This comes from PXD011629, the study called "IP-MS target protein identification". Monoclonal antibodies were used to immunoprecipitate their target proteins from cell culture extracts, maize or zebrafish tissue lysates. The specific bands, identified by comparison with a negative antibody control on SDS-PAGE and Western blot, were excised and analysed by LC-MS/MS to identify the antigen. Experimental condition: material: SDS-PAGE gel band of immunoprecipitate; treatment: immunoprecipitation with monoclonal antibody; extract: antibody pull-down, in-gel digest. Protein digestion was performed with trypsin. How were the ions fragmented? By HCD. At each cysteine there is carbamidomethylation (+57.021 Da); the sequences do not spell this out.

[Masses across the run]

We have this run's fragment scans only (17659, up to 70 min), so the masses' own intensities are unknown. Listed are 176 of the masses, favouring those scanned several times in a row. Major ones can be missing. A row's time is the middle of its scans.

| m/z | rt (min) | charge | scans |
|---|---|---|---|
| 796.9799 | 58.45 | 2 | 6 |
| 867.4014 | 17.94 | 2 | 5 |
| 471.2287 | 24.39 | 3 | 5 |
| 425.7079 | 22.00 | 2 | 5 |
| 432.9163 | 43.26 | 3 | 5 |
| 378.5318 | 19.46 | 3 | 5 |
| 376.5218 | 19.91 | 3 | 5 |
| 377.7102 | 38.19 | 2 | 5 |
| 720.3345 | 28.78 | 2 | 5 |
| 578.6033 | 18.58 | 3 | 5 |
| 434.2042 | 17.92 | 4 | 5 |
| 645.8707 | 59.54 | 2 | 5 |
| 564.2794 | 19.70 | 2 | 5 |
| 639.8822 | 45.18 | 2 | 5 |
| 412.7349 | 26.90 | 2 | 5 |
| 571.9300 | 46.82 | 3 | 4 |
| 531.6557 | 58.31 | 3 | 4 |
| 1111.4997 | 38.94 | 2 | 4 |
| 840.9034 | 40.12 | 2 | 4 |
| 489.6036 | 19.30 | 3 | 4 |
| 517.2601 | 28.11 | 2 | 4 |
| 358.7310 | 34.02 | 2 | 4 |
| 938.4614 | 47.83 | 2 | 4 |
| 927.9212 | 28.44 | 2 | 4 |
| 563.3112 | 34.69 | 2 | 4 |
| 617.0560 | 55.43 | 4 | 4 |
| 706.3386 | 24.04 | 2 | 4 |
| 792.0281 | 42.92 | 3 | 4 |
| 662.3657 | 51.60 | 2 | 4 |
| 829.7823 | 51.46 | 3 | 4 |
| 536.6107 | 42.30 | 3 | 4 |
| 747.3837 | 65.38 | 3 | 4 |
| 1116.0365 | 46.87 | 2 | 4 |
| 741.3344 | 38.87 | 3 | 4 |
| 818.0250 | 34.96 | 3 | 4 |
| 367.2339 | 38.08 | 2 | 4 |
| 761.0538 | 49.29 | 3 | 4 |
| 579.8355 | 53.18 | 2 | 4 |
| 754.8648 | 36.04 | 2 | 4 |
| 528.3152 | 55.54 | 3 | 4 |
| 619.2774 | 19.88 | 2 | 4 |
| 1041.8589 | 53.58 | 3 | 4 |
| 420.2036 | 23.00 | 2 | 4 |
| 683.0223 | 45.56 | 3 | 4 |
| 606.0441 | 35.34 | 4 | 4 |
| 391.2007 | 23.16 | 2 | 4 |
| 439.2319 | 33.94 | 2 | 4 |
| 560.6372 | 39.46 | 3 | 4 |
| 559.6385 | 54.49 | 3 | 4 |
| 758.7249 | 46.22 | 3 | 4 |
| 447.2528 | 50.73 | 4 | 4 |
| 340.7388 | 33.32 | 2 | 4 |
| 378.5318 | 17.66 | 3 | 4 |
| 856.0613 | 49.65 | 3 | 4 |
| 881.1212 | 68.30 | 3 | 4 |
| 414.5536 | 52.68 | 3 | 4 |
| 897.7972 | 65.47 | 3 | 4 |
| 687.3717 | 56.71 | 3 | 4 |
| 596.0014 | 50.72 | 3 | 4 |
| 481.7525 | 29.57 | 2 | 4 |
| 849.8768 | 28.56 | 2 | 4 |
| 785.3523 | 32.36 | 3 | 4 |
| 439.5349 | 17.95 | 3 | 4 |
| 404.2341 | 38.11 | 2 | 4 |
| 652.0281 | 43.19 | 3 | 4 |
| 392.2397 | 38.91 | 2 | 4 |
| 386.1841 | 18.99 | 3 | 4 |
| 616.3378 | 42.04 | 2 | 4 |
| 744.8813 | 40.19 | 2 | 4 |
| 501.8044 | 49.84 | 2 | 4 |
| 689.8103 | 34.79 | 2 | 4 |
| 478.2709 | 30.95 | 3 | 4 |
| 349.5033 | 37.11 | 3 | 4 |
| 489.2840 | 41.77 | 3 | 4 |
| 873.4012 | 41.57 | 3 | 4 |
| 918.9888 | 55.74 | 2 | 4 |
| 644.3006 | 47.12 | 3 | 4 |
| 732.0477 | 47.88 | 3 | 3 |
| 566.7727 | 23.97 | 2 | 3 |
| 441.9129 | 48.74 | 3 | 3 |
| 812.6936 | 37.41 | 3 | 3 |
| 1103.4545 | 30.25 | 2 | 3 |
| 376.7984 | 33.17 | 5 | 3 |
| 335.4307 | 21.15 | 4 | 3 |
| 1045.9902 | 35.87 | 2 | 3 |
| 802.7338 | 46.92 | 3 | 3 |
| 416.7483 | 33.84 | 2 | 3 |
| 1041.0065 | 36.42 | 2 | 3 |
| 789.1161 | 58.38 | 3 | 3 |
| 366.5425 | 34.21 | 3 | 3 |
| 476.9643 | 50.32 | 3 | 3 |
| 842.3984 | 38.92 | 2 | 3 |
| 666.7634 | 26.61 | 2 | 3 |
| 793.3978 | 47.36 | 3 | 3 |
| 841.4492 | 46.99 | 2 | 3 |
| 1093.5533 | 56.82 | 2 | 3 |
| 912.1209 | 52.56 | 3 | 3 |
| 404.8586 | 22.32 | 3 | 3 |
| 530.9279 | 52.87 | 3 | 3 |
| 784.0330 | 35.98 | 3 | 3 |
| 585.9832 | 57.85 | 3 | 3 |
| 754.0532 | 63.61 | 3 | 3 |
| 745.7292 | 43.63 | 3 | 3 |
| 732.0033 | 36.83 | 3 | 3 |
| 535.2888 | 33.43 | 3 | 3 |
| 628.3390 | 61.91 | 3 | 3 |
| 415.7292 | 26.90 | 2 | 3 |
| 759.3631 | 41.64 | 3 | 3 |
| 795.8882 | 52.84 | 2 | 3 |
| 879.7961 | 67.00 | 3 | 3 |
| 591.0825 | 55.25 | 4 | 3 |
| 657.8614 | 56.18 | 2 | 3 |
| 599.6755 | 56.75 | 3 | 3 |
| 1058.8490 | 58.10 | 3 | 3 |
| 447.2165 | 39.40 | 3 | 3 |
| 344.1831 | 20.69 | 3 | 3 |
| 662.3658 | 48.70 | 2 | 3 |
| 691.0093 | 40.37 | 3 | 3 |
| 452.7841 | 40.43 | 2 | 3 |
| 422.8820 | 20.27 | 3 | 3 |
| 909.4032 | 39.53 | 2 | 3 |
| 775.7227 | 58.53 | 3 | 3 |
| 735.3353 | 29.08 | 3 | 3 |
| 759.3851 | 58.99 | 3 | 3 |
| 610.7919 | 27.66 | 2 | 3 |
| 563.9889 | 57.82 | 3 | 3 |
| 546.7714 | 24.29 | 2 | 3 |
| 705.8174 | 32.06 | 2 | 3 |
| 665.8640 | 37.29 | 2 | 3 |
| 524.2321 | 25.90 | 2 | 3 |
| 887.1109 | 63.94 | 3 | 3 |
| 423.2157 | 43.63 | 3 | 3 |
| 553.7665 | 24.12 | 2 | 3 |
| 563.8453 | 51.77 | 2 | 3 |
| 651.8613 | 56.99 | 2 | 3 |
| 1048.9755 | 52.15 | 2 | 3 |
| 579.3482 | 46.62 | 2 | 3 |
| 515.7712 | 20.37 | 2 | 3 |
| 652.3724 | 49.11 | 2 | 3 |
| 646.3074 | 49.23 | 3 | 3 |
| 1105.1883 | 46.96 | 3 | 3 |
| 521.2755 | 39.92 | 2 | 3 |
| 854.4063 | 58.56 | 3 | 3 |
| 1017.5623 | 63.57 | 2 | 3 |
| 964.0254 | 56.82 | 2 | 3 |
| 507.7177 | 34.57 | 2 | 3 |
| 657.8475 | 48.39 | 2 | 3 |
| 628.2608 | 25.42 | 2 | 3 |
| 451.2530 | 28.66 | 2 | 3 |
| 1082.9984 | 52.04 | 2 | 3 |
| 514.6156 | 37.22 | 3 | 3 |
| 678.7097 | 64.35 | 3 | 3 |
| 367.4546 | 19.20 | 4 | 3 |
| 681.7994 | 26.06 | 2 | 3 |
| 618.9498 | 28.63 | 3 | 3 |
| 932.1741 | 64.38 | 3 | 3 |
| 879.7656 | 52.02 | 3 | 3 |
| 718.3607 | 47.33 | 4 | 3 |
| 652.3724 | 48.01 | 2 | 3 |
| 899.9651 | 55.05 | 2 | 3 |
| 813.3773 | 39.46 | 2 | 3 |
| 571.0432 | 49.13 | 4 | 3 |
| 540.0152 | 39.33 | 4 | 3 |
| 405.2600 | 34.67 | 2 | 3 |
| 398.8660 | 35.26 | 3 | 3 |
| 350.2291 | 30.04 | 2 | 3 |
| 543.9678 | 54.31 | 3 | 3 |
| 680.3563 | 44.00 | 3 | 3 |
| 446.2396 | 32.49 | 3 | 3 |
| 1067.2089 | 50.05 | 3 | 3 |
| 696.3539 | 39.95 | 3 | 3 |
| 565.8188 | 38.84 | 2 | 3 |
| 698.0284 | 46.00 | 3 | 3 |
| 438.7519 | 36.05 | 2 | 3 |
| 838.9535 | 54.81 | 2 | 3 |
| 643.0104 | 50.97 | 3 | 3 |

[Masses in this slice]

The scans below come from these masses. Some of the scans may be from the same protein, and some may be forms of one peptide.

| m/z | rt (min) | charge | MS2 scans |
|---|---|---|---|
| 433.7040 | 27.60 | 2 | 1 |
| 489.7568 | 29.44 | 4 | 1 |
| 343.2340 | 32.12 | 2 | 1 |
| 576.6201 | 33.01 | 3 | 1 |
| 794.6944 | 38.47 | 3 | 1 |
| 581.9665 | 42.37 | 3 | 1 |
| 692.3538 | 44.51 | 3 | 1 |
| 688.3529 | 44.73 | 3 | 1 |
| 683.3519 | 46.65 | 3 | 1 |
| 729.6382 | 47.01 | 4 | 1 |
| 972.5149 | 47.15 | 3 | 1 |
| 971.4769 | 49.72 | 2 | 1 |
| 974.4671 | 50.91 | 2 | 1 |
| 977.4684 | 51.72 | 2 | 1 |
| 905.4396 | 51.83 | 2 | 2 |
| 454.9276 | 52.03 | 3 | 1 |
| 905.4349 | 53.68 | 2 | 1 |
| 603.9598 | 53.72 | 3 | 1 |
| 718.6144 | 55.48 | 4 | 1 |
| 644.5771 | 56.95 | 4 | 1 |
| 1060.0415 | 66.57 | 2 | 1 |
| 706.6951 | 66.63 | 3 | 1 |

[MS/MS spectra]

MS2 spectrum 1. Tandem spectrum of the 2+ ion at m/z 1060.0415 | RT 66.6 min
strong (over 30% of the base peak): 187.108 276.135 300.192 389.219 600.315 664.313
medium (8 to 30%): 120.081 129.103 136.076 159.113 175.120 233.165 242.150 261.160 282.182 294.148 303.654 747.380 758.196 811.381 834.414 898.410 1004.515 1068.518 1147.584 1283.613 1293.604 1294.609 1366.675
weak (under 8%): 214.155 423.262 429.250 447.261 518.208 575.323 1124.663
Fragment matches: y2 +M[+15.9949]K = 294.148, y5 +PSW = 664.313, y6 +F = 811.381, y7 +S = 898.410, y9 +GI = 1068.518, y11 +SQ = 1283.613, b2 +SV = 187.108, b3 +L = 300.192, b4 +F = 447.261, b5 +Q = 575.323, y1-18 = 129.103, y5-64 = 600.315, y6-64 = 747.380, y7-64 = 834.414, y9-64 = 1004.515, y12-64 = 1366.675, b3-18 = 282.182, b4-18 = 429.250, a2 = 159.113, internal-QI-28 = 214.155, internal-LF-28 = 233.165, internal-QI = 242.150, internal-LF = 261.160, internal-FQ = 276.135, internal-LFQ = 389.219, internal-PSWM[+15.9949] = 518.208, immonium F = 120.081
Candidate sequences: {"SVLFQIFSQGISFPSWM[+15.9949]K picked at isotope +1": "98%"}
Protein: Inactive ubiquitin thioesterase OTULINL (OTULINL, Q9NUU6, Homo sapiens)

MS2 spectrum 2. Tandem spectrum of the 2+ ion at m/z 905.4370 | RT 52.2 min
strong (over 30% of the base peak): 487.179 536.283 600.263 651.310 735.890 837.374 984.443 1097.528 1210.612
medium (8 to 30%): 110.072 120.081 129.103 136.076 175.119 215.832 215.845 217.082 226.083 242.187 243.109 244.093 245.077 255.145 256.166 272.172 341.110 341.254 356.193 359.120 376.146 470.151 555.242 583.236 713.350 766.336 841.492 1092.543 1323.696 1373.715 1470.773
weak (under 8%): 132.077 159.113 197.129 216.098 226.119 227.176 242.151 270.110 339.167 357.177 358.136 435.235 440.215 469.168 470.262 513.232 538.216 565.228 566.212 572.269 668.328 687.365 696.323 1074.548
Fragment matches: y1 +R = 175.119, y2 +P = 272.172, y3 +Y = 435.235, y4 +T = 536.283, y5 +D = 651.310, y6 +D = 766.336, y7 +A = 837.374, y8 +F = 984.443, y9 +I = 1097.528, y10 +I = 1210.612, y11 +L = 1323.696, b2 +NE = 244.093, b3 +N[+0.9840] = 359.120, b4 +Q = 487.179, b5 +L = 600.263, b6 +I = 713.350, y2-17 = 255.145, b2-18 = 226.083, b3-18 = 341.110, b4-18 = 469.168, b4-17 = 470.151, b5-17 = 583.236, b6-17 = 696.323, a2 = 216.098, a5 = 572.269, internal-DT = 217.082, internal-LI = 227.176, internal-QL = 242.151, internal-EN[+0.9840] = 245.077, internal-N[+0.9840]QL = 357.177, internal-N[+0.9840]QLI = 470.262, immonium F = 120.081, immonium Y = 136.076
Candidate sequences: {"NEN[+0.9840]QLIIFADDTYPR": "75%", "N[+0.9840]ENQLIIFADDTYPR": "15%", "NENQ[+0.9840]LIIFADDTYPR": "10%"}
Protein: Splicing factor 3B subunit 3 (SF3B3, Q15393, Homo sapiens)

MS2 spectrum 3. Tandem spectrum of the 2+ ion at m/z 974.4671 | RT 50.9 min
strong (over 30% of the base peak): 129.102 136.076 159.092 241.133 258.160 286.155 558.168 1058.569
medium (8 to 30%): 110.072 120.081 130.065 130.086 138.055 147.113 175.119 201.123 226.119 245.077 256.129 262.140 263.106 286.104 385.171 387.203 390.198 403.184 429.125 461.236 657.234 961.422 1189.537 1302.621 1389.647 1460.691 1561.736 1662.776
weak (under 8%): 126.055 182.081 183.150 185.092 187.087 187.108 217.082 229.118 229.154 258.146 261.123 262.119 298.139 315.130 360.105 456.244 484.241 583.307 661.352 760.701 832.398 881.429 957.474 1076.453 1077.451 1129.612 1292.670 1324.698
Fragment matches: y1 +K = 147.113, y2 +D = 262.140, y4 +GA = 390.198, y5 +A = 461.236, y7 +TV = 661.352, y9 +YD[+21.9819] = 961.422, y10 +D = 1076.453, y11 +L = 1189.537, y12 +L = 1302.621, y13 +S = 1389.647, y14 +A = 1460.691, y15 +T = 1561.736, y16 +T = 1662.776, y17(2+) +V = 881.429, b2 +WV = 286.155, b3 +T = 387.203, y1-18 = 129.102, y1-17 = 130.086, a2 = 258.160, internal-VT = 201.123, internal-LD = 229.118, internal-AGAD = 315.130, immonium Y = 136.076, immonium W = 159.092, y10 iso1 = 1077.451
Candidate sequences: {"WVTTASLLDYDTVAGADK with a sodium ion in place of a proton (+21.982 Da) (unlocalised)": "90%"}
Protein: Splicing factor 3B subunit 3 (SF3B3, Q15393, Homo sapiens)

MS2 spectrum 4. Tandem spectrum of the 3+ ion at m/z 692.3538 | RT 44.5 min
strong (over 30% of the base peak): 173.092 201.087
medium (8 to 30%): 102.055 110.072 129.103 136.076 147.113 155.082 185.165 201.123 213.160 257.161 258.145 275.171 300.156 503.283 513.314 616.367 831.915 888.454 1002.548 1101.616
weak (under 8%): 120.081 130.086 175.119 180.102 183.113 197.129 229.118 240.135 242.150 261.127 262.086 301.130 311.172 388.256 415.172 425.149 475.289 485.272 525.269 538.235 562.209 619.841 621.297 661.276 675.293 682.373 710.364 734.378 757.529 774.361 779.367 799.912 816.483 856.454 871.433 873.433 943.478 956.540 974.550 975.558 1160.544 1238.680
Fragment matches: y1 +K = 147.113, y2 +Q = 275.171, y3 +L = 388.256, y4 +S[+27.9949] = 503.283, y5 +L = 616.367, y7 +TV = 816.483, y9 +GE = 1002.548, y10 +V = 1101.616, y11 +H = 1238.680, y11(2+) = 619.841, y14(2+) +M[+15.9949]NY = 831.915, y15(2+) +I = 888.454, b2 +AE = 201.087, b3 +V = 300.156, y1-18 = 129.103, y1-17 = 130.086, y2-18 = 257.161, y2-17 = 258.145, y4-18 = 485.272, y14-64(2+) = 799.912, y15-64(2+) = 856.454, a2 = 173.092, internal-TV-18 = 183.113, internal-VI-28 = 185.165, internal-TV = 201.123, internal-VI = 213.160, internal-EV = 229.118, internal-LQ = 242.150, internal-IM[+15.9949] = 261.127, internal-M[+15.9949]N = 262.086, internal-YH = 301.130, internal-NYH = 415.172, internal-M[+15.9949]NY = 425.149, internal-IM[+15.9949]NY = 538.235, internal-M[+15.9949]NYH = 562.209, immonium E = 102.055, immonium H = 110.072, immonium Y = 136.076
Candidate sequences: {"AEVIM[+15.9949]NYHVGETVLS[+27.9949]LQK": "90%"}
Protein: Splicing factor 3B subunit 3 (SF3B3, Q15393, Homo sapiens)

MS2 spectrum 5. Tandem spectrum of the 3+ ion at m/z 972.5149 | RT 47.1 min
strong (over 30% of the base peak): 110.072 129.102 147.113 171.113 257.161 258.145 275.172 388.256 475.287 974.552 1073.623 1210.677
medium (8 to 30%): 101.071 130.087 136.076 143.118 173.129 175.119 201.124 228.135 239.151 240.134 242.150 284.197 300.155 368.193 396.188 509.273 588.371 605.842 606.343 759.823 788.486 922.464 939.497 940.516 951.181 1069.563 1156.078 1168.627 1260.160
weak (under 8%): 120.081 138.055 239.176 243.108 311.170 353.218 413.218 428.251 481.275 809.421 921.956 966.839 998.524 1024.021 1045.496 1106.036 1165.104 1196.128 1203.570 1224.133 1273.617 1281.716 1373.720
Against scan 4, the neutral mass is about 840.48 Da heavier. Recurring here: scan 4's y1, y2 and y3.
Fragment matches: y1 +K = 147.113, y2 +Q = 275.172, y3 +L = 388.256, y4 +S = 475.287, y5 +L = 588.371, y7 +TV = 788.486, y9 +GE = 974.552, y10 +V = 1073.623, y11 +H = 1210.677, y11(2+) = 605.842, y18(2+) = 1024.021, b2 +GL = 171.113, b3 +L = 284.197, b10 = 940.516, b11 +E = 1069.563, b12 +V = 1168.627, b13 +I = 1281.716, b17(2+) = 921.956, y1-18 = 129.102, y1-17 = 130.087, y2-18 = 257.161, y2-17 = 258.145, b6-17 = 509.273, b21-18(2+) = 1106.036, b22-17(2+) = 1156.078, a2 = 143.118, parent-64(3+) = 951.181, parent-17(3+) = 966.839, internal-TV-28 = 173.129, internal-TV = 201.124, internal-LN = 228.135, internal-LQ = 242.150, internal-NGA = 243.108, internal-AEV = 300.155, internal-KAEV = 428.251, immonium Q = 101.071, immonium H = 110.072, immonium Y = 136.076
Candidate sequences: {"GLLNGASQKAEVIM[+15.9949]NYHVGETVLSLQK": "99%"}
Protein: Splicing factor 3B subunit 3 (SF3B3, Q15393, Homo sapiens)

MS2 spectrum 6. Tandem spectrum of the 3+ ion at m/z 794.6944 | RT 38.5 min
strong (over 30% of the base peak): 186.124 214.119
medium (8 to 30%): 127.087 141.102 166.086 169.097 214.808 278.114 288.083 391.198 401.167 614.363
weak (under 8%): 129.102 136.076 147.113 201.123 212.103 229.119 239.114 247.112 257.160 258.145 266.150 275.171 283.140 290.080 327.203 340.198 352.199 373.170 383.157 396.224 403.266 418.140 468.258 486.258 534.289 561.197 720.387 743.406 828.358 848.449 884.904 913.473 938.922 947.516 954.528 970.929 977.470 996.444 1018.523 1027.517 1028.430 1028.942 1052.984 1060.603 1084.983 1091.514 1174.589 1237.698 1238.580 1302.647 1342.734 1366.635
Fragment matches: y1 +K = 147.113, y2 +Q = 275.171, y3 +K = 403.266, y5 +PN = 614.363, y6 +E = 743.406, y8 +SM[+15.9949] = 977.470, y9 +N = 1091.514, y10 +F = 1238.580, y11 +Q = 1366.635, y13(2+) +CE = 828.358, y14(2+) +L = 884.904, y16(2+) +GD = 970.929, y18(2+) +ID = 1084.983, b2 +NV = 214.119, b3 +I = 327.203, y1-18 = 129.102, y2-18 = 257.160, y2-17 = 258.145, y8-64 = 913.473, y9-64 = 1027.517, y10-64 = 1174.589, y11-64 = 1302.647, y16-64(2+) = 938.922, y18-64(2+) = 1052.984, a2 = 186.124, internal-ID-28 = 201.123, internal-PN = 212.103, internal-ID = 229.119, internal-DGD = 288.083, internal-CE = 290.080, internal-PNK = 340.198, internal-IDGD = 401.167, internal-CEQ = 418.140, internal-PNKQ = 468.258
Candidate sequences: {"NVIDGDLCEQFNSM[+15.9949]EPNKQK": "99%"}
Protein: Splicing factor 3B subunit 3 (SF3B3, Q15393, Homo sapiens)
Apparently also in the isolation window: VM[+15.9949]PNAIVQSVGVSSGK [z=2] - b2 = 247.112, y6 = 534.289, y8 = 720.387, y9 = 848.449, y10 = 947.516, y11 = 1060.603, y14 = 1342.734

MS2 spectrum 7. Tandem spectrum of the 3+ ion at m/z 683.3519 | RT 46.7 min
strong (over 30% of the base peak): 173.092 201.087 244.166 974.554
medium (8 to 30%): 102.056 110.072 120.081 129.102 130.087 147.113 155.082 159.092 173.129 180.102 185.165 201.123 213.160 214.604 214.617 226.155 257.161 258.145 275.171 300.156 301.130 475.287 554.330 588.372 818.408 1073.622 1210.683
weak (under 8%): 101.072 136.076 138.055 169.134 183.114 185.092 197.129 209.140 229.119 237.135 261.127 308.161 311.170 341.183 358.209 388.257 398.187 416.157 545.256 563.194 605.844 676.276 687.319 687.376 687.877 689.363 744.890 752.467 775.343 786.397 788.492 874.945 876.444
Relative to scan 4, the neutral mass is about 27.01 Da lighter. Recurring here: scan 4's b2, b3, y1, y2 and y3. Shifted by that mass, divided by the ion's charge: that scan's y14(2+) to 818.408, y15(2+) to 874.945.
Fragment matches: y1 +K = 147.113, y2 +Q = 275.171, y3 +L = 388.257, y4 +S = 475.287, y5 +L = 588.372, y7 +TV = 788.492, y9 +GE = 974.554, y10 +V = 1073.622, y11 +H = 1210.683, y11(2+) = 605.844, y12(2+) +Y = 687.376, y13(2+) +N[+0.9840] = 744.890, y14(2+) +M[+15.9949] = 818.408, y15(2+) +I = 874.945, b2 +AE = 201.087, b3 +V = 300.156, y1-18 = 129.102, y1-17 = 130.087, y2-18 = 257.161, y2-17 = 258.145, a2 = 173.092, internal-TV-28 = 173.129, internal-TV-18 = 183.114, internal-VI-28 = 185.165, internal-TV = 201.123, internal-HV-28 = 209.140, internal-VI = 213.160, internal-EV = 229.119, internal-HV = 237.135, internal-IM[+15.9949] = 261.127, internal-YH = 301.130, internal-N[+0.9840]YH = 416.157, internal-M[+15.9949]N[+0.9840]YH = 563.194, immonium Q = 101.072, immonium E = 102.056, immonium H = 110.072, immonium Y = 136.076, y12(2+) iso1 = 687.877
Candidate sequences: {"AEVIM[+15.9949]N[+0.9840]YHVGETVLSLQK": "98%"}
Protein: Splicing factor 3B subunit 3 (SF3B3, Q15393, Homo sapiens)

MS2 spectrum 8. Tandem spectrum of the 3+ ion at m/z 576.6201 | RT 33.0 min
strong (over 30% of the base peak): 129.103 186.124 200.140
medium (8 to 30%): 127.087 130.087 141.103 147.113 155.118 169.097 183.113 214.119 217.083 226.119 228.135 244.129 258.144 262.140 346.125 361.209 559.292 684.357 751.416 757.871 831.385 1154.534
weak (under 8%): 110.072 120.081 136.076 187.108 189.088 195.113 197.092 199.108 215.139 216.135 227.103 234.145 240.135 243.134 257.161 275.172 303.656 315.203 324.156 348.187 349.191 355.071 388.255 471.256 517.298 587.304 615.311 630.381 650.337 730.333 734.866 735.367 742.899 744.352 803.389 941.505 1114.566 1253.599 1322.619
Fragment matches: y1 +K = 147.113, y2 +S[+27.9949] = 262.140, y3 +V = 361.209, y5 +PE = 587.304, y6 +P = 684.357, y8 +RT = 941.505, y8(2+) = 471.256, y13(2+) = 757.871, b2 +NV = 214.119, y1-18 = 129.103, y1-17 = 130.087, y2-18 = 244.129, b2-17 = 197.092, a2 = 186.124, internal-PPE = 324.156, internal-SEE = 346.125
Candidate sequences: {"NVSEELDRTPPEVS[+27.9949]K": "90%"}
Protein: Splicing factor 3B subunit 3 (SF3B3, Q15393, Homo sapiens)

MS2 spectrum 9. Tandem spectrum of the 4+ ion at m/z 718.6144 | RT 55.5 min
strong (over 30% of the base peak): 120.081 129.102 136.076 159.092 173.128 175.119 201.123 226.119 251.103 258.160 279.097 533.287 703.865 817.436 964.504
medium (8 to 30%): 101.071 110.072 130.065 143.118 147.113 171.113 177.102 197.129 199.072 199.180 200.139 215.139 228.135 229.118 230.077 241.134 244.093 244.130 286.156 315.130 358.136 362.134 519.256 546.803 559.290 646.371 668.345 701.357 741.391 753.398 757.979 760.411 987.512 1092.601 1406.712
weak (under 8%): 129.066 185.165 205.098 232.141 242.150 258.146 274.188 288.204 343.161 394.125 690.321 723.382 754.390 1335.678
Fragment matches: y1 +R = 175.119, y2 +V = 274.188, y4 +CV = 533.287, y5 +I = 646.371, y6 +N = 760.411, y7 +G = 817.436, y8 +F = 964.504, y9 +K = 1092.601, y9(2+) = 546.803, y12 +GAD = 1335.678, y12(2+) = 668.345, y13 +A = 1406.712, y13(2+) = 703.865, y14(2+) +V = 753.398, b2 +WV = 286.156, b5 +TTA = 559.290, b9 = 987.512, b7-18 = 741.391, a2 = 258.160, internal-AG-28 = 101.071, internal-AG = 129.066, internal-VA-28 = 143.118, internal-VA = 171.113, internal-VT-28 = 173.128, internal-FG-28 = 177.102, internal-NI-28 = 200.139, internal-VT = 201.123, internal-FG = 205.098, internal-NI = 228.135, internal-LD = 229.118, internal-GAD = 244.093, internal-DK = 244.130, internal-DY-28 = 251.103, internal-DY = 279.097, internal-AGAD = 315.130, internal-DYD = 394.125, immonium F = 120.081, immonium Y = 136.076, immonium W = 159.092
Candidate sequences: {"WVTTASLLDYDTVAGADKFGNICVVR": "99%"}
Protein: Splicing factor 3B subunit 3 (SF3B3, Q15393, Homo sapiens)

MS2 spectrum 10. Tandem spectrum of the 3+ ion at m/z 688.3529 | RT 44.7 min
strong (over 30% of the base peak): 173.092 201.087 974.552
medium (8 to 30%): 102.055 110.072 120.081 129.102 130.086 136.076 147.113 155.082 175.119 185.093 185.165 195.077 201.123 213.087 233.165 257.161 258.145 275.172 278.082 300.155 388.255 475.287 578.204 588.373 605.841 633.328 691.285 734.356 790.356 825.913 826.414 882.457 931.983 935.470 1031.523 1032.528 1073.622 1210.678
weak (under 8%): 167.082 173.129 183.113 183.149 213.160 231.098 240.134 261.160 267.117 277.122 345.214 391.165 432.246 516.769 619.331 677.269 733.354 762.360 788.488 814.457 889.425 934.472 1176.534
Against scan 4, the neutral mass is about 12.00 Da lighter. The peaks in common include that scan's b2, b3, y1, y2 and y3. Shifted by that mass, divided by the ion's charge: that scan's y14(2+) to 825.913, y15(2+) to 882.457.
Fragment matches: y1 +K = 147.113, y2 +Q = 275.172, y3 +L = 388.255, y4 +S = 475.287, y5 +L = 588.373, y7 +TV = 788.488, y9 +GE = 974.552, y10 +V = 1073.622, y11 +H = 1210.678, y11(2+) = 605.841, y14(2+) +M[+31.9898]NY = 825.913, y15(2+) +I = 882.457, y16(2+) +V = 931.983, b2 +AE = 201.087, b3 +V = 300.155, y1-18 = 129.102, y1-17 = 130.086, y2-18 = 257.161, y2-17 = 258.145, a2 = 173.092, internal-TV-28 = 173.129, internal-TV-18 = 183.113, internal-VI-28 = 185.165, internal-TV = 201.123, internal-ET-18 = 213.087, internal-VI = 213.160, internal-ET = 231.098, internal-IM[+31.9898] = 277.122, internal-M[+31.9898]N = 278.082, internal-IM[+31.9898]N = 391.165, internal-M[+31.9898]NYH = 578.204, immonium E = 102.055, immonium H = 110.072, immonium Y = 136.076, y14(2+) iso1 = 826.414
Candidate sequences: {"AEVIM[+31.9898]NYHVGETVLSLQK": "85%", "another sequence or form": "15%"}
Protein: Splicing factor 3B subunit 3 (SF3B3, Q15393, Homo sapiens)

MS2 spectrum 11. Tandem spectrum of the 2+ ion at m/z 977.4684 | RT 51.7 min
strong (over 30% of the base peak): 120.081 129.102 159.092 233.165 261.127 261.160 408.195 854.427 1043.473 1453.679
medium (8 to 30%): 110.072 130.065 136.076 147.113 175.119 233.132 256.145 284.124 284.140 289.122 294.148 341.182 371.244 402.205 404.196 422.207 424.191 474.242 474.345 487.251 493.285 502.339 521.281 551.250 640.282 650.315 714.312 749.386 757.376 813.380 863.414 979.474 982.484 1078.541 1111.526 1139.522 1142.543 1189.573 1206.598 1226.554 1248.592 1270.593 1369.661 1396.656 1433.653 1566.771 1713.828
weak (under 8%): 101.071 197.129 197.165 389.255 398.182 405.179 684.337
Fragment matches: y1 +K = 147.113, y2 +M[+15.9949] = 294.148, y3 +Q = 422.207, y4 +E = 551.250, y5 +Y = 714.312, y6 +V = 813.380, y8 +TE = 1043.473, y9 +V = 1142.543, y10 +Q = 1270.593, y11 +Y = 1433.653, b2 +FI = 261.160, b3 +M[+15.9949] = 408.195, b4 +L = 521.281, b5 +Y = 684.337, y1-18 = 129.102, y3-18 = 404.196, y3-17 = 405.179, y4-64 = 487.251, y5-64 = 650.315, y6-64 = 749.386, y8-64 = 979.474, y9-64 = 1078.541, y10-64 = 1206.598, y11-64 = 1369.661, a2 = 233.165, a4 = 493.285, internal-M[+15.9949]LY = 424.191, immonium Q = 101.071, immonium F = 120.081, immonium Y = 136.076
Candidate sequences: {"FIM[+15.9949]LYQVTEVYEQM[+15.9949]K": "99%"}
Protein: Inactive ubiquitin thioesterase OTULINL (OTULINL, Q9NUU6, Homo sapiens)

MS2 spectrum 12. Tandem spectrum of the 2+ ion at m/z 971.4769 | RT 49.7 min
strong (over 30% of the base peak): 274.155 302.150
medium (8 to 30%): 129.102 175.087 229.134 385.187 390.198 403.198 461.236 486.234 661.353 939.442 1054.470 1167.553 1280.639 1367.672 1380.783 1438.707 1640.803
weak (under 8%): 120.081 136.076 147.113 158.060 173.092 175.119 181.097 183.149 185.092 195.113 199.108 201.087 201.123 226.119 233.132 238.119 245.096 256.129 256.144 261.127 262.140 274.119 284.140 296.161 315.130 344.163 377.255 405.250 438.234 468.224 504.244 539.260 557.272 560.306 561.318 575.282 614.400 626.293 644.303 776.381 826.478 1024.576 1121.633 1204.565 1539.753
Relative to scan 3, the neutral mass is about 5.98 Da lighter. Recurring here: scan 3's y1, y2, y4, y5 and y7.
Fragment matches: y1 +K = 147.113, y2 +D = 262.140, y4 +GA = 390.198, y5 +A = 461.236, y6 +V = 560.306, y7 +T = 661.353, y8 +D = 776.381, y9 +Y = 939.442, y10 +D = 1054.470, y11 +L = 1167.553, y12 +L = 1280.639, y13 +S = 1367.672, y14 +A = 1438.707, y15 +T = 1539.753, y16 +T = 1640.803, b2 +W[+15.9949]V = 302.150, b3 +T = 403.198, b4 +T = 504.244, b5 +A = 575.282, y1-18 = 129.102, b2-18 = 284.140, b3-18 = 385.187, b4-18 = 486.234, b5-18 = 557.272, b6-18 = 644.303, a1 = 175.087, a2 = 274.155, internal-TA = 173.092, internal-VT = 201.123, internal-AGAD = 315.130, immonium Y = 136.076
Candidate sequences: {"W[+15.9949]VTTASLLDYDTVAGADK": "75%", "another sequence or form": "25%"}
Protein: Splicing factor 3B subunit 3 (SF3B3, Q15393, Homo sapiens), if the peptide is right

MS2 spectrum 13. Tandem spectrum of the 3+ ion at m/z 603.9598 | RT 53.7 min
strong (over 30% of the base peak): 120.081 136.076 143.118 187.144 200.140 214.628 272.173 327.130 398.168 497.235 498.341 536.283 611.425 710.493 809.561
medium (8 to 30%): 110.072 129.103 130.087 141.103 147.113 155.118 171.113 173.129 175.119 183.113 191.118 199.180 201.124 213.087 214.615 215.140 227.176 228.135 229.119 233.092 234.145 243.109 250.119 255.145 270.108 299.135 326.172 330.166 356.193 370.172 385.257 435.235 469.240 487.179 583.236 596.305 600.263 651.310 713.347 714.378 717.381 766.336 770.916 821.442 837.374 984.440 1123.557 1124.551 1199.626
Fragment matches: y1 +R = 175.119, y2 +P = 272.173, y3 +Y = 435.235, y4 +T = 536.283, y5 +D = 651.310, y6 +D = 766.336, y7 +A = 837.374, y8 +F = 984.440, b4 = 487.179, b5 +L = 600.263, b6 +I = 713.347, y2-17 = 255.145, y12-18(2+) = 717.381, b5-17 = 583.236, immonium F = 120.081, immonium Y = 136.076
Candidate sequences: {"NEN[+0.9840]QLIIFADDTYPR": "50%", "N[+0.9840]ENQLIIFADDTYPR": "40%", "NENQ[+0.9840]LIIFADDTYPR": "5%"}
Protein: Splicing factor 3B subunit 3 (SF3B3, Q15393, Homo sapiens)

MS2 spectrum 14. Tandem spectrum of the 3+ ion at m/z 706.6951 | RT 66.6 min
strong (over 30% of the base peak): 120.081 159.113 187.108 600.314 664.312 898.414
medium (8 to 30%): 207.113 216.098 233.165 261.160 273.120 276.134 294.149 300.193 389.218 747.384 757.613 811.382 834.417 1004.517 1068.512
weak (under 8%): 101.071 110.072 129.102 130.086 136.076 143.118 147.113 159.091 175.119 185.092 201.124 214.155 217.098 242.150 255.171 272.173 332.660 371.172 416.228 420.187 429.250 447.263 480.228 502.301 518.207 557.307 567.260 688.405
Fragment matches: y1 +K = 147.113, y2 +M[+15.9949] = 294.149, y3 +W = 480.228, y4 +S = 567.260, y5 +P = 664.312, y5(2+) = 332.660, y6 +F = 811.382, y7 +S = 898.414, y9 +GI = 1068.512, b2 +SV = 187.108, b3 +L = 300.193, b4 +F = 447.263, b6 +QI = 688.405, y1-18 = 129.102, y1-17 = 130.086, y3-64 = 416.228, y5-64 = 600.314, y6-64 = 747.384, y7-64 = 834.417, y9-64 = 1004.517, b4-18 = 429.250, b5-18 = 557.307, a2 = 159.113, internal-PS = 185.092, internal-IS = 201.124, internal-QI-28 = 214.155, internal-SQ = 216.098, internal-LF-28 = 233.165, internal-QI = 242.150, internal-LF = 261.160, internal-SQG = 273.120, internal-FQ = 276.134, internal-PSW = 371.172, internal-LFQ = 389.218, internal-FSQG = 420.187, internal-LFQI = 502.301, internal-PSWM[+15.9949] = 518.207, immonium Q = 101.071, immonium F = 120.081, immonium W = 159.091
Candidate sequences: {"SVLFQIFSQGISFPSWM[+15.9949]K": "99%"}
Protein: Inactive ubiquitin thioesterase OTULINL (OTULINL, Q9NUU6, Homo sapiens)

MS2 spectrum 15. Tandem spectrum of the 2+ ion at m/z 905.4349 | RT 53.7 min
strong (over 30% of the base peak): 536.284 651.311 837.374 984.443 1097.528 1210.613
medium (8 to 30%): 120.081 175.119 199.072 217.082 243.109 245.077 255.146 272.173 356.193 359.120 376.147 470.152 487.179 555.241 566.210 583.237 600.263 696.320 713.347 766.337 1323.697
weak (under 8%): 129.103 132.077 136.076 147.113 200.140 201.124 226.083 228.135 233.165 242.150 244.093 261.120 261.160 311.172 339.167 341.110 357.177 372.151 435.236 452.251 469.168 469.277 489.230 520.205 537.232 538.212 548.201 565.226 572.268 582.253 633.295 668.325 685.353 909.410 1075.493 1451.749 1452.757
Fragment matches: y1 +R = 175.119, y2 +P = 272.173, y3 +Y = 435.236, y4 +T = 536.284, y5 +D = 651.311, y6 +D = 766.337, y7 +A = 837.374, y8 +F = 984.443, y9 +I = 1097.528, y10 +I = 1210.613, y11 +L = 1323.697, y12 +Q = 1451.749, b2 +N[+0.9840]E = 245.077, b3 +N = 359.120, b4 +Q = 487.179, b5 +L = 600.263, b6 +I = 713.347, y2-17 = 255.146, y5-18 = 633.295, b3-18 = 341.110, b4-18 = 469.168, b4-17 = 470.152, b5-18 = 582.253, b5-17 = 583.237, b6-17 = 696.320, a2 = 217.082, a5 = 572.268, a6 = 685.353, internal-EN-18 = 226.083, internal-IF-28 = 233.165, internal-QL = 242.150, internal-NQ = 243.109, internal-EN = 244.093, internal-IF = 261.160, internal-NQL = 356.193, internal-ENQ = 372.151, internal-NQLI = 469.277, immonium F = 120.081, immonium Y = 136.076, y12 iso1 = 1452.757
Candidate sequences: {"N[+0.9840]ENQLIIFADDTYPR": "55%", "NEN[+0.9840]QLIIFADDTYPR": "40%"}
Protein: Splicing factor 3B subunit 3 (SF3B3, Q15393, Homo sapiens)

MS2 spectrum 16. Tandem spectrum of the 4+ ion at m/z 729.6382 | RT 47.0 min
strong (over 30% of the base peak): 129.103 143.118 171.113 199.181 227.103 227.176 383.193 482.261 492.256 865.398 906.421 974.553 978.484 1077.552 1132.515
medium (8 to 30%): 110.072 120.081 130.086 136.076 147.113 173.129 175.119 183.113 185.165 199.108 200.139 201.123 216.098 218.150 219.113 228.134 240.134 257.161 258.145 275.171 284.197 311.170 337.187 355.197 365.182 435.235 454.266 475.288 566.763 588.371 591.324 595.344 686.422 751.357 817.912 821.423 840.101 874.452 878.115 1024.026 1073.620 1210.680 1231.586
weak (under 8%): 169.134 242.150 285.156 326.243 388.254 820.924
Same neutral mass as scan 5, at another charge and at about the same time. Recurring here: that scan's y2, y3, y4, y5, y9, y10, y11 and y18(2+).
Fragment matches: y1 +K = 147.113, y2 +Q = 275.171, y3 +L = 388.254, y4 +S = 475.288, y5 +L = 588.371, y9 = 974.553, y10 +V = 1073.620, y11 +H = 1210.680, y14(2+) +M[+15.9949]NY = 817.912, y15(2+) +I = 874.452, y18(2+) +AEV = 1024.026, y23(3+) = 840.101, y24(3+) +N = 878.115, b2 +GL = 171.113, b3 +L = 284.197, y1-18 = 129.103, y1-17 = 130.086, y2-18 = 257.161, y2-17 = 258.145, a2 = 143.118, internal-GAS = 216.098, internal-LNG = 285.156, immonium H = 110.072, immonium Y = 136.076
Candidate sequences: {"GLLNGASQKAEVIM[+15.9949]NYHVGETVLSLQK": "99%"}
Protein: Splicing factor 3B subunit 3 (SF3B3, Q15393, Homo sapiens)

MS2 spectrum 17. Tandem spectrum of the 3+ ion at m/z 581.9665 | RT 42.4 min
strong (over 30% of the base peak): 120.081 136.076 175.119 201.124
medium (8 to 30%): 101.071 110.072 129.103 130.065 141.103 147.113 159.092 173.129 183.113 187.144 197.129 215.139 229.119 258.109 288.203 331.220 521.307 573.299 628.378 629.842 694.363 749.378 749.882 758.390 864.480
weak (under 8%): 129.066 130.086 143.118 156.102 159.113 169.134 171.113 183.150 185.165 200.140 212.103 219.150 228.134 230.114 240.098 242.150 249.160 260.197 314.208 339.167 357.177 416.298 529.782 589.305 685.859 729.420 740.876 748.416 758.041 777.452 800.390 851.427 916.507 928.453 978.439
Fragment matches: y1 +R = 175.119, y2 +R = 331.220, y4 +EE = 589.305, y8(2+) = 529.782, y9(2+) +S = 573.299, y10(2+) +L = 629.842, y11(2+) +E = 694.363, y12(2+) +Q = 758.390, b2 +DL = 229.119, b3 +Q = 357.177, y6-17 = 800.390, y7-17 = 928.453, y12-17(2+) = 749.882, b3-18 = 339.167, a2 = 201.124, internal-QV-28 = 200.140, internal-QV = 228.134, internal-QE-28 = 230.114, internal-QE-18 = 240.098, internal-LQ = 242.150, internal-QE = 258.109, internal-LSI = 314.208, immonium Q = 101.071
Candidate sequences: {"DLQELSIQVEEERR": "99%"}
Protein: Zinc finger matrin-type protein 5 (ZMAT5, Q9UDW3, Homo sapiens)

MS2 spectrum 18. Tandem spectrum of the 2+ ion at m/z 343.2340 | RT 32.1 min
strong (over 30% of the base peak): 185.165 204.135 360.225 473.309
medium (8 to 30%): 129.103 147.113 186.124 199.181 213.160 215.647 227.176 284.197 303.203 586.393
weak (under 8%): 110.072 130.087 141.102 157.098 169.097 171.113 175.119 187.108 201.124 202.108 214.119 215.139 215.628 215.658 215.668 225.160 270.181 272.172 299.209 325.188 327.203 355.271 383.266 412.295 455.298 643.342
Fragment matches: y1 +K = 147.113, y2 +G = 204.135, y3 +V = 303.203, y4 +G = 360.225, y5 +I = 473.309, y6 +L = 586.393, b2 +VL = 213.160, b4 +IG = 383.266, y1-18 = 129.103, y1-17 = 130.087, y2-18 = 186.124, y2-17 = 187.108, a2 = 185.165, a4 = 355.271, internal-GV = 157.098, internal-IG = 171.113, internal-LI-28 = 199.181, internal-GVG = 214.119, internal-LI = 227.176, internal-IGV = 270.181, internal-LIG = 284.197, internal-IGVG = 327.203
Candidate sequences: {"VLIGVGK": "99%"}
Protein: Splicing factor 3B subunit 3 (SF3B3, Q15393, Homo sapiens)

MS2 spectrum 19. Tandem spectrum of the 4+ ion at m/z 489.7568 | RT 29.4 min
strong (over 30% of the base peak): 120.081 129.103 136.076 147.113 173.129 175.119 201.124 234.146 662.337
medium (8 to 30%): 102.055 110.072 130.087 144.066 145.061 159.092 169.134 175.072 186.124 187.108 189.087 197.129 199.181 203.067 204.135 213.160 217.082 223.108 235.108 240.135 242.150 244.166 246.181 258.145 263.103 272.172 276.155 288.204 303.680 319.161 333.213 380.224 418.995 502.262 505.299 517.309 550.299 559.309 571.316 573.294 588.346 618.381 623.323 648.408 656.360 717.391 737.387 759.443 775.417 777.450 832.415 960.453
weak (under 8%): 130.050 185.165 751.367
Fragment matches: y1 +K = 147.113, y2 +S = 234.146, y3 +V = 333.213, y5 +PE = 559.309, y6 +P = 656.360, y10(2+) = 571.316, y1-18 = 129.103, y1-17 = 130.087, b2-17 = 240.135, immonium E = 102.055
Candidate sequences: {"QKNVSEELDRTPPEVSK": "90%"}
Protein: Splicing factor 3B subunit 3 (SF3B3, Q15393, Homo sapiens)

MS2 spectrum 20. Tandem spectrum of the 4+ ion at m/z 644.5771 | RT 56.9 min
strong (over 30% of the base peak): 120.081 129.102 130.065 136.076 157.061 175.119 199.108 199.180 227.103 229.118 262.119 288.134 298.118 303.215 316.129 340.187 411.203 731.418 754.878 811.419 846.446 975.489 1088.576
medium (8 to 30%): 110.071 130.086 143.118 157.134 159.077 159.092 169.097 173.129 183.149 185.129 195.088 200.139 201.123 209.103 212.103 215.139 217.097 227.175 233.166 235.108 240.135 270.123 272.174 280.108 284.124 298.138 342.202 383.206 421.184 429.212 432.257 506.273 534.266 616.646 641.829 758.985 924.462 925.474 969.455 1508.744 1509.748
Fragment matches: y1 +R = 175.119, y2 +K = 303.215, y3 +E = 432.257, y5 +WL = 731.418, y6 +D = 846.446, y7 +E = 975.489, y8 +L = 1088.576, y10(2+) +GH = 641.829, y12 +PE = 1508.744, y12(2+) = 754.878, y13(2+) +L = 811.419, y15(2+) +PE = 924.462, y15(3+) = 616.646, b2 +EW = 316.129, b3 +L = 429.212, b2-18 = 298.118, b3-18 = 411.203, a2 = 288.134, internal-DAP = 284.124, internal-APE = 298.138, internal-PEL = 340.187, internal-LLD = 342.202, internal-PEGH = 421.184, internal-PEGHL = 534.266, immonium H = 110.071, immonium W = 159.092, y12 iso1 = 1509.748
Candidate sequences: {"EWLLDAPELPEGHLEDWLEKR": "99%"}
Protein: Zinc finger matrin-type protein 5 (ZMAT5, Q9UDW3, Homo sapiens)

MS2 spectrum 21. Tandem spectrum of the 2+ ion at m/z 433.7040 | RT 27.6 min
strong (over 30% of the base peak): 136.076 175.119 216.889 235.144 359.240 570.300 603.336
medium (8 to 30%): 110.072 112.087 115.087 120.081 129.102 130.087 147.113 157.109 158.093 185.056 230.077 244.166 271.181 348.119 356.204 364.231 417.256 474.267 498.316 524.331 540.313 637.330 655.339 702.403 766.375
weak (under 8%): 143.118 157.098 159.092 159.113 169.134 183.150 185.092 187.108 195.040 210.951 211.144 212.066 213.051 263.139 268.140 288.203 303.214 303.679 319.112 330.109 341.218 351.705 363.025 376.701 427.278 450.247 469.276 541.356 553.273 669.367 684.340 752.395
Fragment matches: y1 +R = 175.119, y2 +L = 288.203, y3 +A = 359.240, y4 +D = 474.267, y5 +Y = 637.330, b2 +DN = 230.077, y1-18 = 157.109, y1-17 = 158.093, b2-18 = 212.066, b2-17 = 213.051, immonium R-17 = 112.087, immonium Y = 136.076
Candidate sequences: {"DNYDALR": "99%"}
Protein: Inactive ubiquitin thioesterase OTULINL (OTULINL, Q9NUU6, Homo sapiens)

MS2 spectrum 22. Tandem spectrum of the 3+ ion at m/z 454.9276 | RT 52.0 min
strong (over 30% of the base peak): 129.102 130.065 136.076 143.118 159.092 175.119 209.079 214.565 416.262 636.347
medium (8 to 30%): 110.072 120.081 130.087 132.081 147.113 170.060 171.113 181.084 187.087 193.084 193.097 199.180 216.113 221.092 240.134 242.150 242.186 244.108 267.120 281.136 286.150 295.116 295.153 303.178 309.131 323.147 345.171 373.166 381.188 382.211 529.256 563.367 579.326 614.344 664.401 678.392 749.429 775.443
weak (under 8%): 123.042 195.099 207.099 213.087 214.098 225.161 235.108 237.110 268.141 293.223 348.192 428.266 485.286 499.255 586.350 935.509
Fragment matches: y1 +R = 175.119, y2 +Q = 303.178, y3 +L = 416.262, y4 +Y = 579.326, y5 +G = 636.347, y6 +I = 749.429, y7 +W = 935.509, b2 +LK = 242.186, b3 +W = 428.266, b4 +W = 614.344, y2-17 = 286.150, b2-17 = 225.161, a4 = 586.350, immonium Y = 136.076, immonium W = 159.092
Candidate sequences: {"LKWWIGYLQR": "99%"}
Protein: Inactive ubiquitin thioesterase OTULINL (OTULINL, Q9NUU6, Homo sapiens)

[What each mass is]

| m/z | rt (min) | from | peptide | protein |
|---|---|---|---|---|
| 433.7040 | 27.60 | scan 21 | DNYDALR | OTULINL |
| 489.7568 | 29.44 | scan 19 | QKNVSEELDRTPPEVSK | SF3B3 |
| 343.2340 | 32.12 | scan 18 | VLIGVGK | SF3B3 |
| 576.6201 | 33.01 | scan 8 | NVSEELDRTPPEVS[+27.9949]K | SF3B3 |
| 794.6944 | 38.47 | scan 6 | NVIDGDLCEQFNSM[+15.9949]EPNKQK | SF3B3 |
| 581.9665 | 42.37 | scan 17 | DLQELSIQVEEERR | ZMAT5 |
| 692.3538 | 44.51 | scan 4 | AEVIM[+15.9949]NYHVGETVLS[+27.9949]LQK | SF3B3 |
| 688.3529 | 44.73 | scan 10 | AEVIM[+31.9898]NYHVGETVLSLQK | SF3B3 |
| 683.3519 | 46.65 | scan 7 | AEVIM[+15.9949]N[+0.9840]YHVGETVLSLQK | SF3B3 |
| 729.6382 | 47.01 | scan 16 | GLLNGASQKAEVIM[+15.9949]NYHVGETVLSLQK | SF3B3 |
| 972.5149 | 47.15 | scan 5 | GLLNGASQKAEVIM[+15.9949]NYHVGETVLSLQK | SF3B3 |
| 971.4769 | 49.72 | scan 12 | W[+15.9949]VTTASLLDYDTVAGADK (uncertain) | SF3B3, if the peptide is right |
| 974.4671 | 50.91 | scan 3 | WVTTASLLDYDTVAGADK and a sodium ion in place of a proton (+21.982 Da), position not fixed by the fragments | SF3B3 |
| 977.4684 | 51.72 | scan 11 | FIM[+15.9949]LYQVTEVYEQM[+15.9949]K | OTULINL |
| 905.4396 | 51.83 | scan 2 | NEN[+0.9840]QLIIFADDTYPR (site uncertain) | SF3B3 |
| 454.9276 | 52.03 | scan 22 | LKWWIGYLQR | OTULINL |
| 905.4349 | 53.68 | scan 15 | N[+0.9840]ENQLIIFADDTYPR (site uncertain) | SF3B3 |
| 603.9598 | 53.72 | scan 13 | NEN[+0.9840]QLIIFADDTYPR (site uncertain) | SF3B3 |
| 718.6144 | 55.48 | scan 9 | WVTTASLLDYDTVAGADKFGNICVVR | SF3B3 |
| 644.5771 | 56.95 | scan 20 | EWLLDAPELPEGHLEDWLEKR | ZMAT5 |
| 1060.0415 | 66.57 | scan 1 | SVLFQIFSQGISFPSWM[+15.9949]K picked at isotope +1 | OTULINL |
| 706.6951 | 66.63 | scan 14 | SVLFQIFSQGISFPSWM[+15.9949]K | OTULINL |

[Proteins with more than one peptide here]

- Scans 1, 11, 14, 21 and 22: 4 peptides of Inactive ubiquitin thioesterase OTULINL (OTULINL, Q9NUU6, Homo sapiens). These scans cover residues 73-82, 136-160 and 245-259 of its 356 residues.
- Scans 2, 3, 4, 5, 6, 7, 8, 9, 10, 13, 15, 16, 18 and 19: 9 peptides of Splicing factor 3B subunit 3 (SF3B3, Q15393, Homo sapiens). These scans cover residues 959-965, 1017-1057, 1080-1106 and 1172-1206 of its 1217 residues. Scan 12 may belong here too.
- Scans 17 and 20: 2 peptides of Zinc finger matrin-type protein 5 (ZMAT5, Q9UDW3, Homo sapiens). These scans cover residues 81-94 and 97-117 of its 170 residues.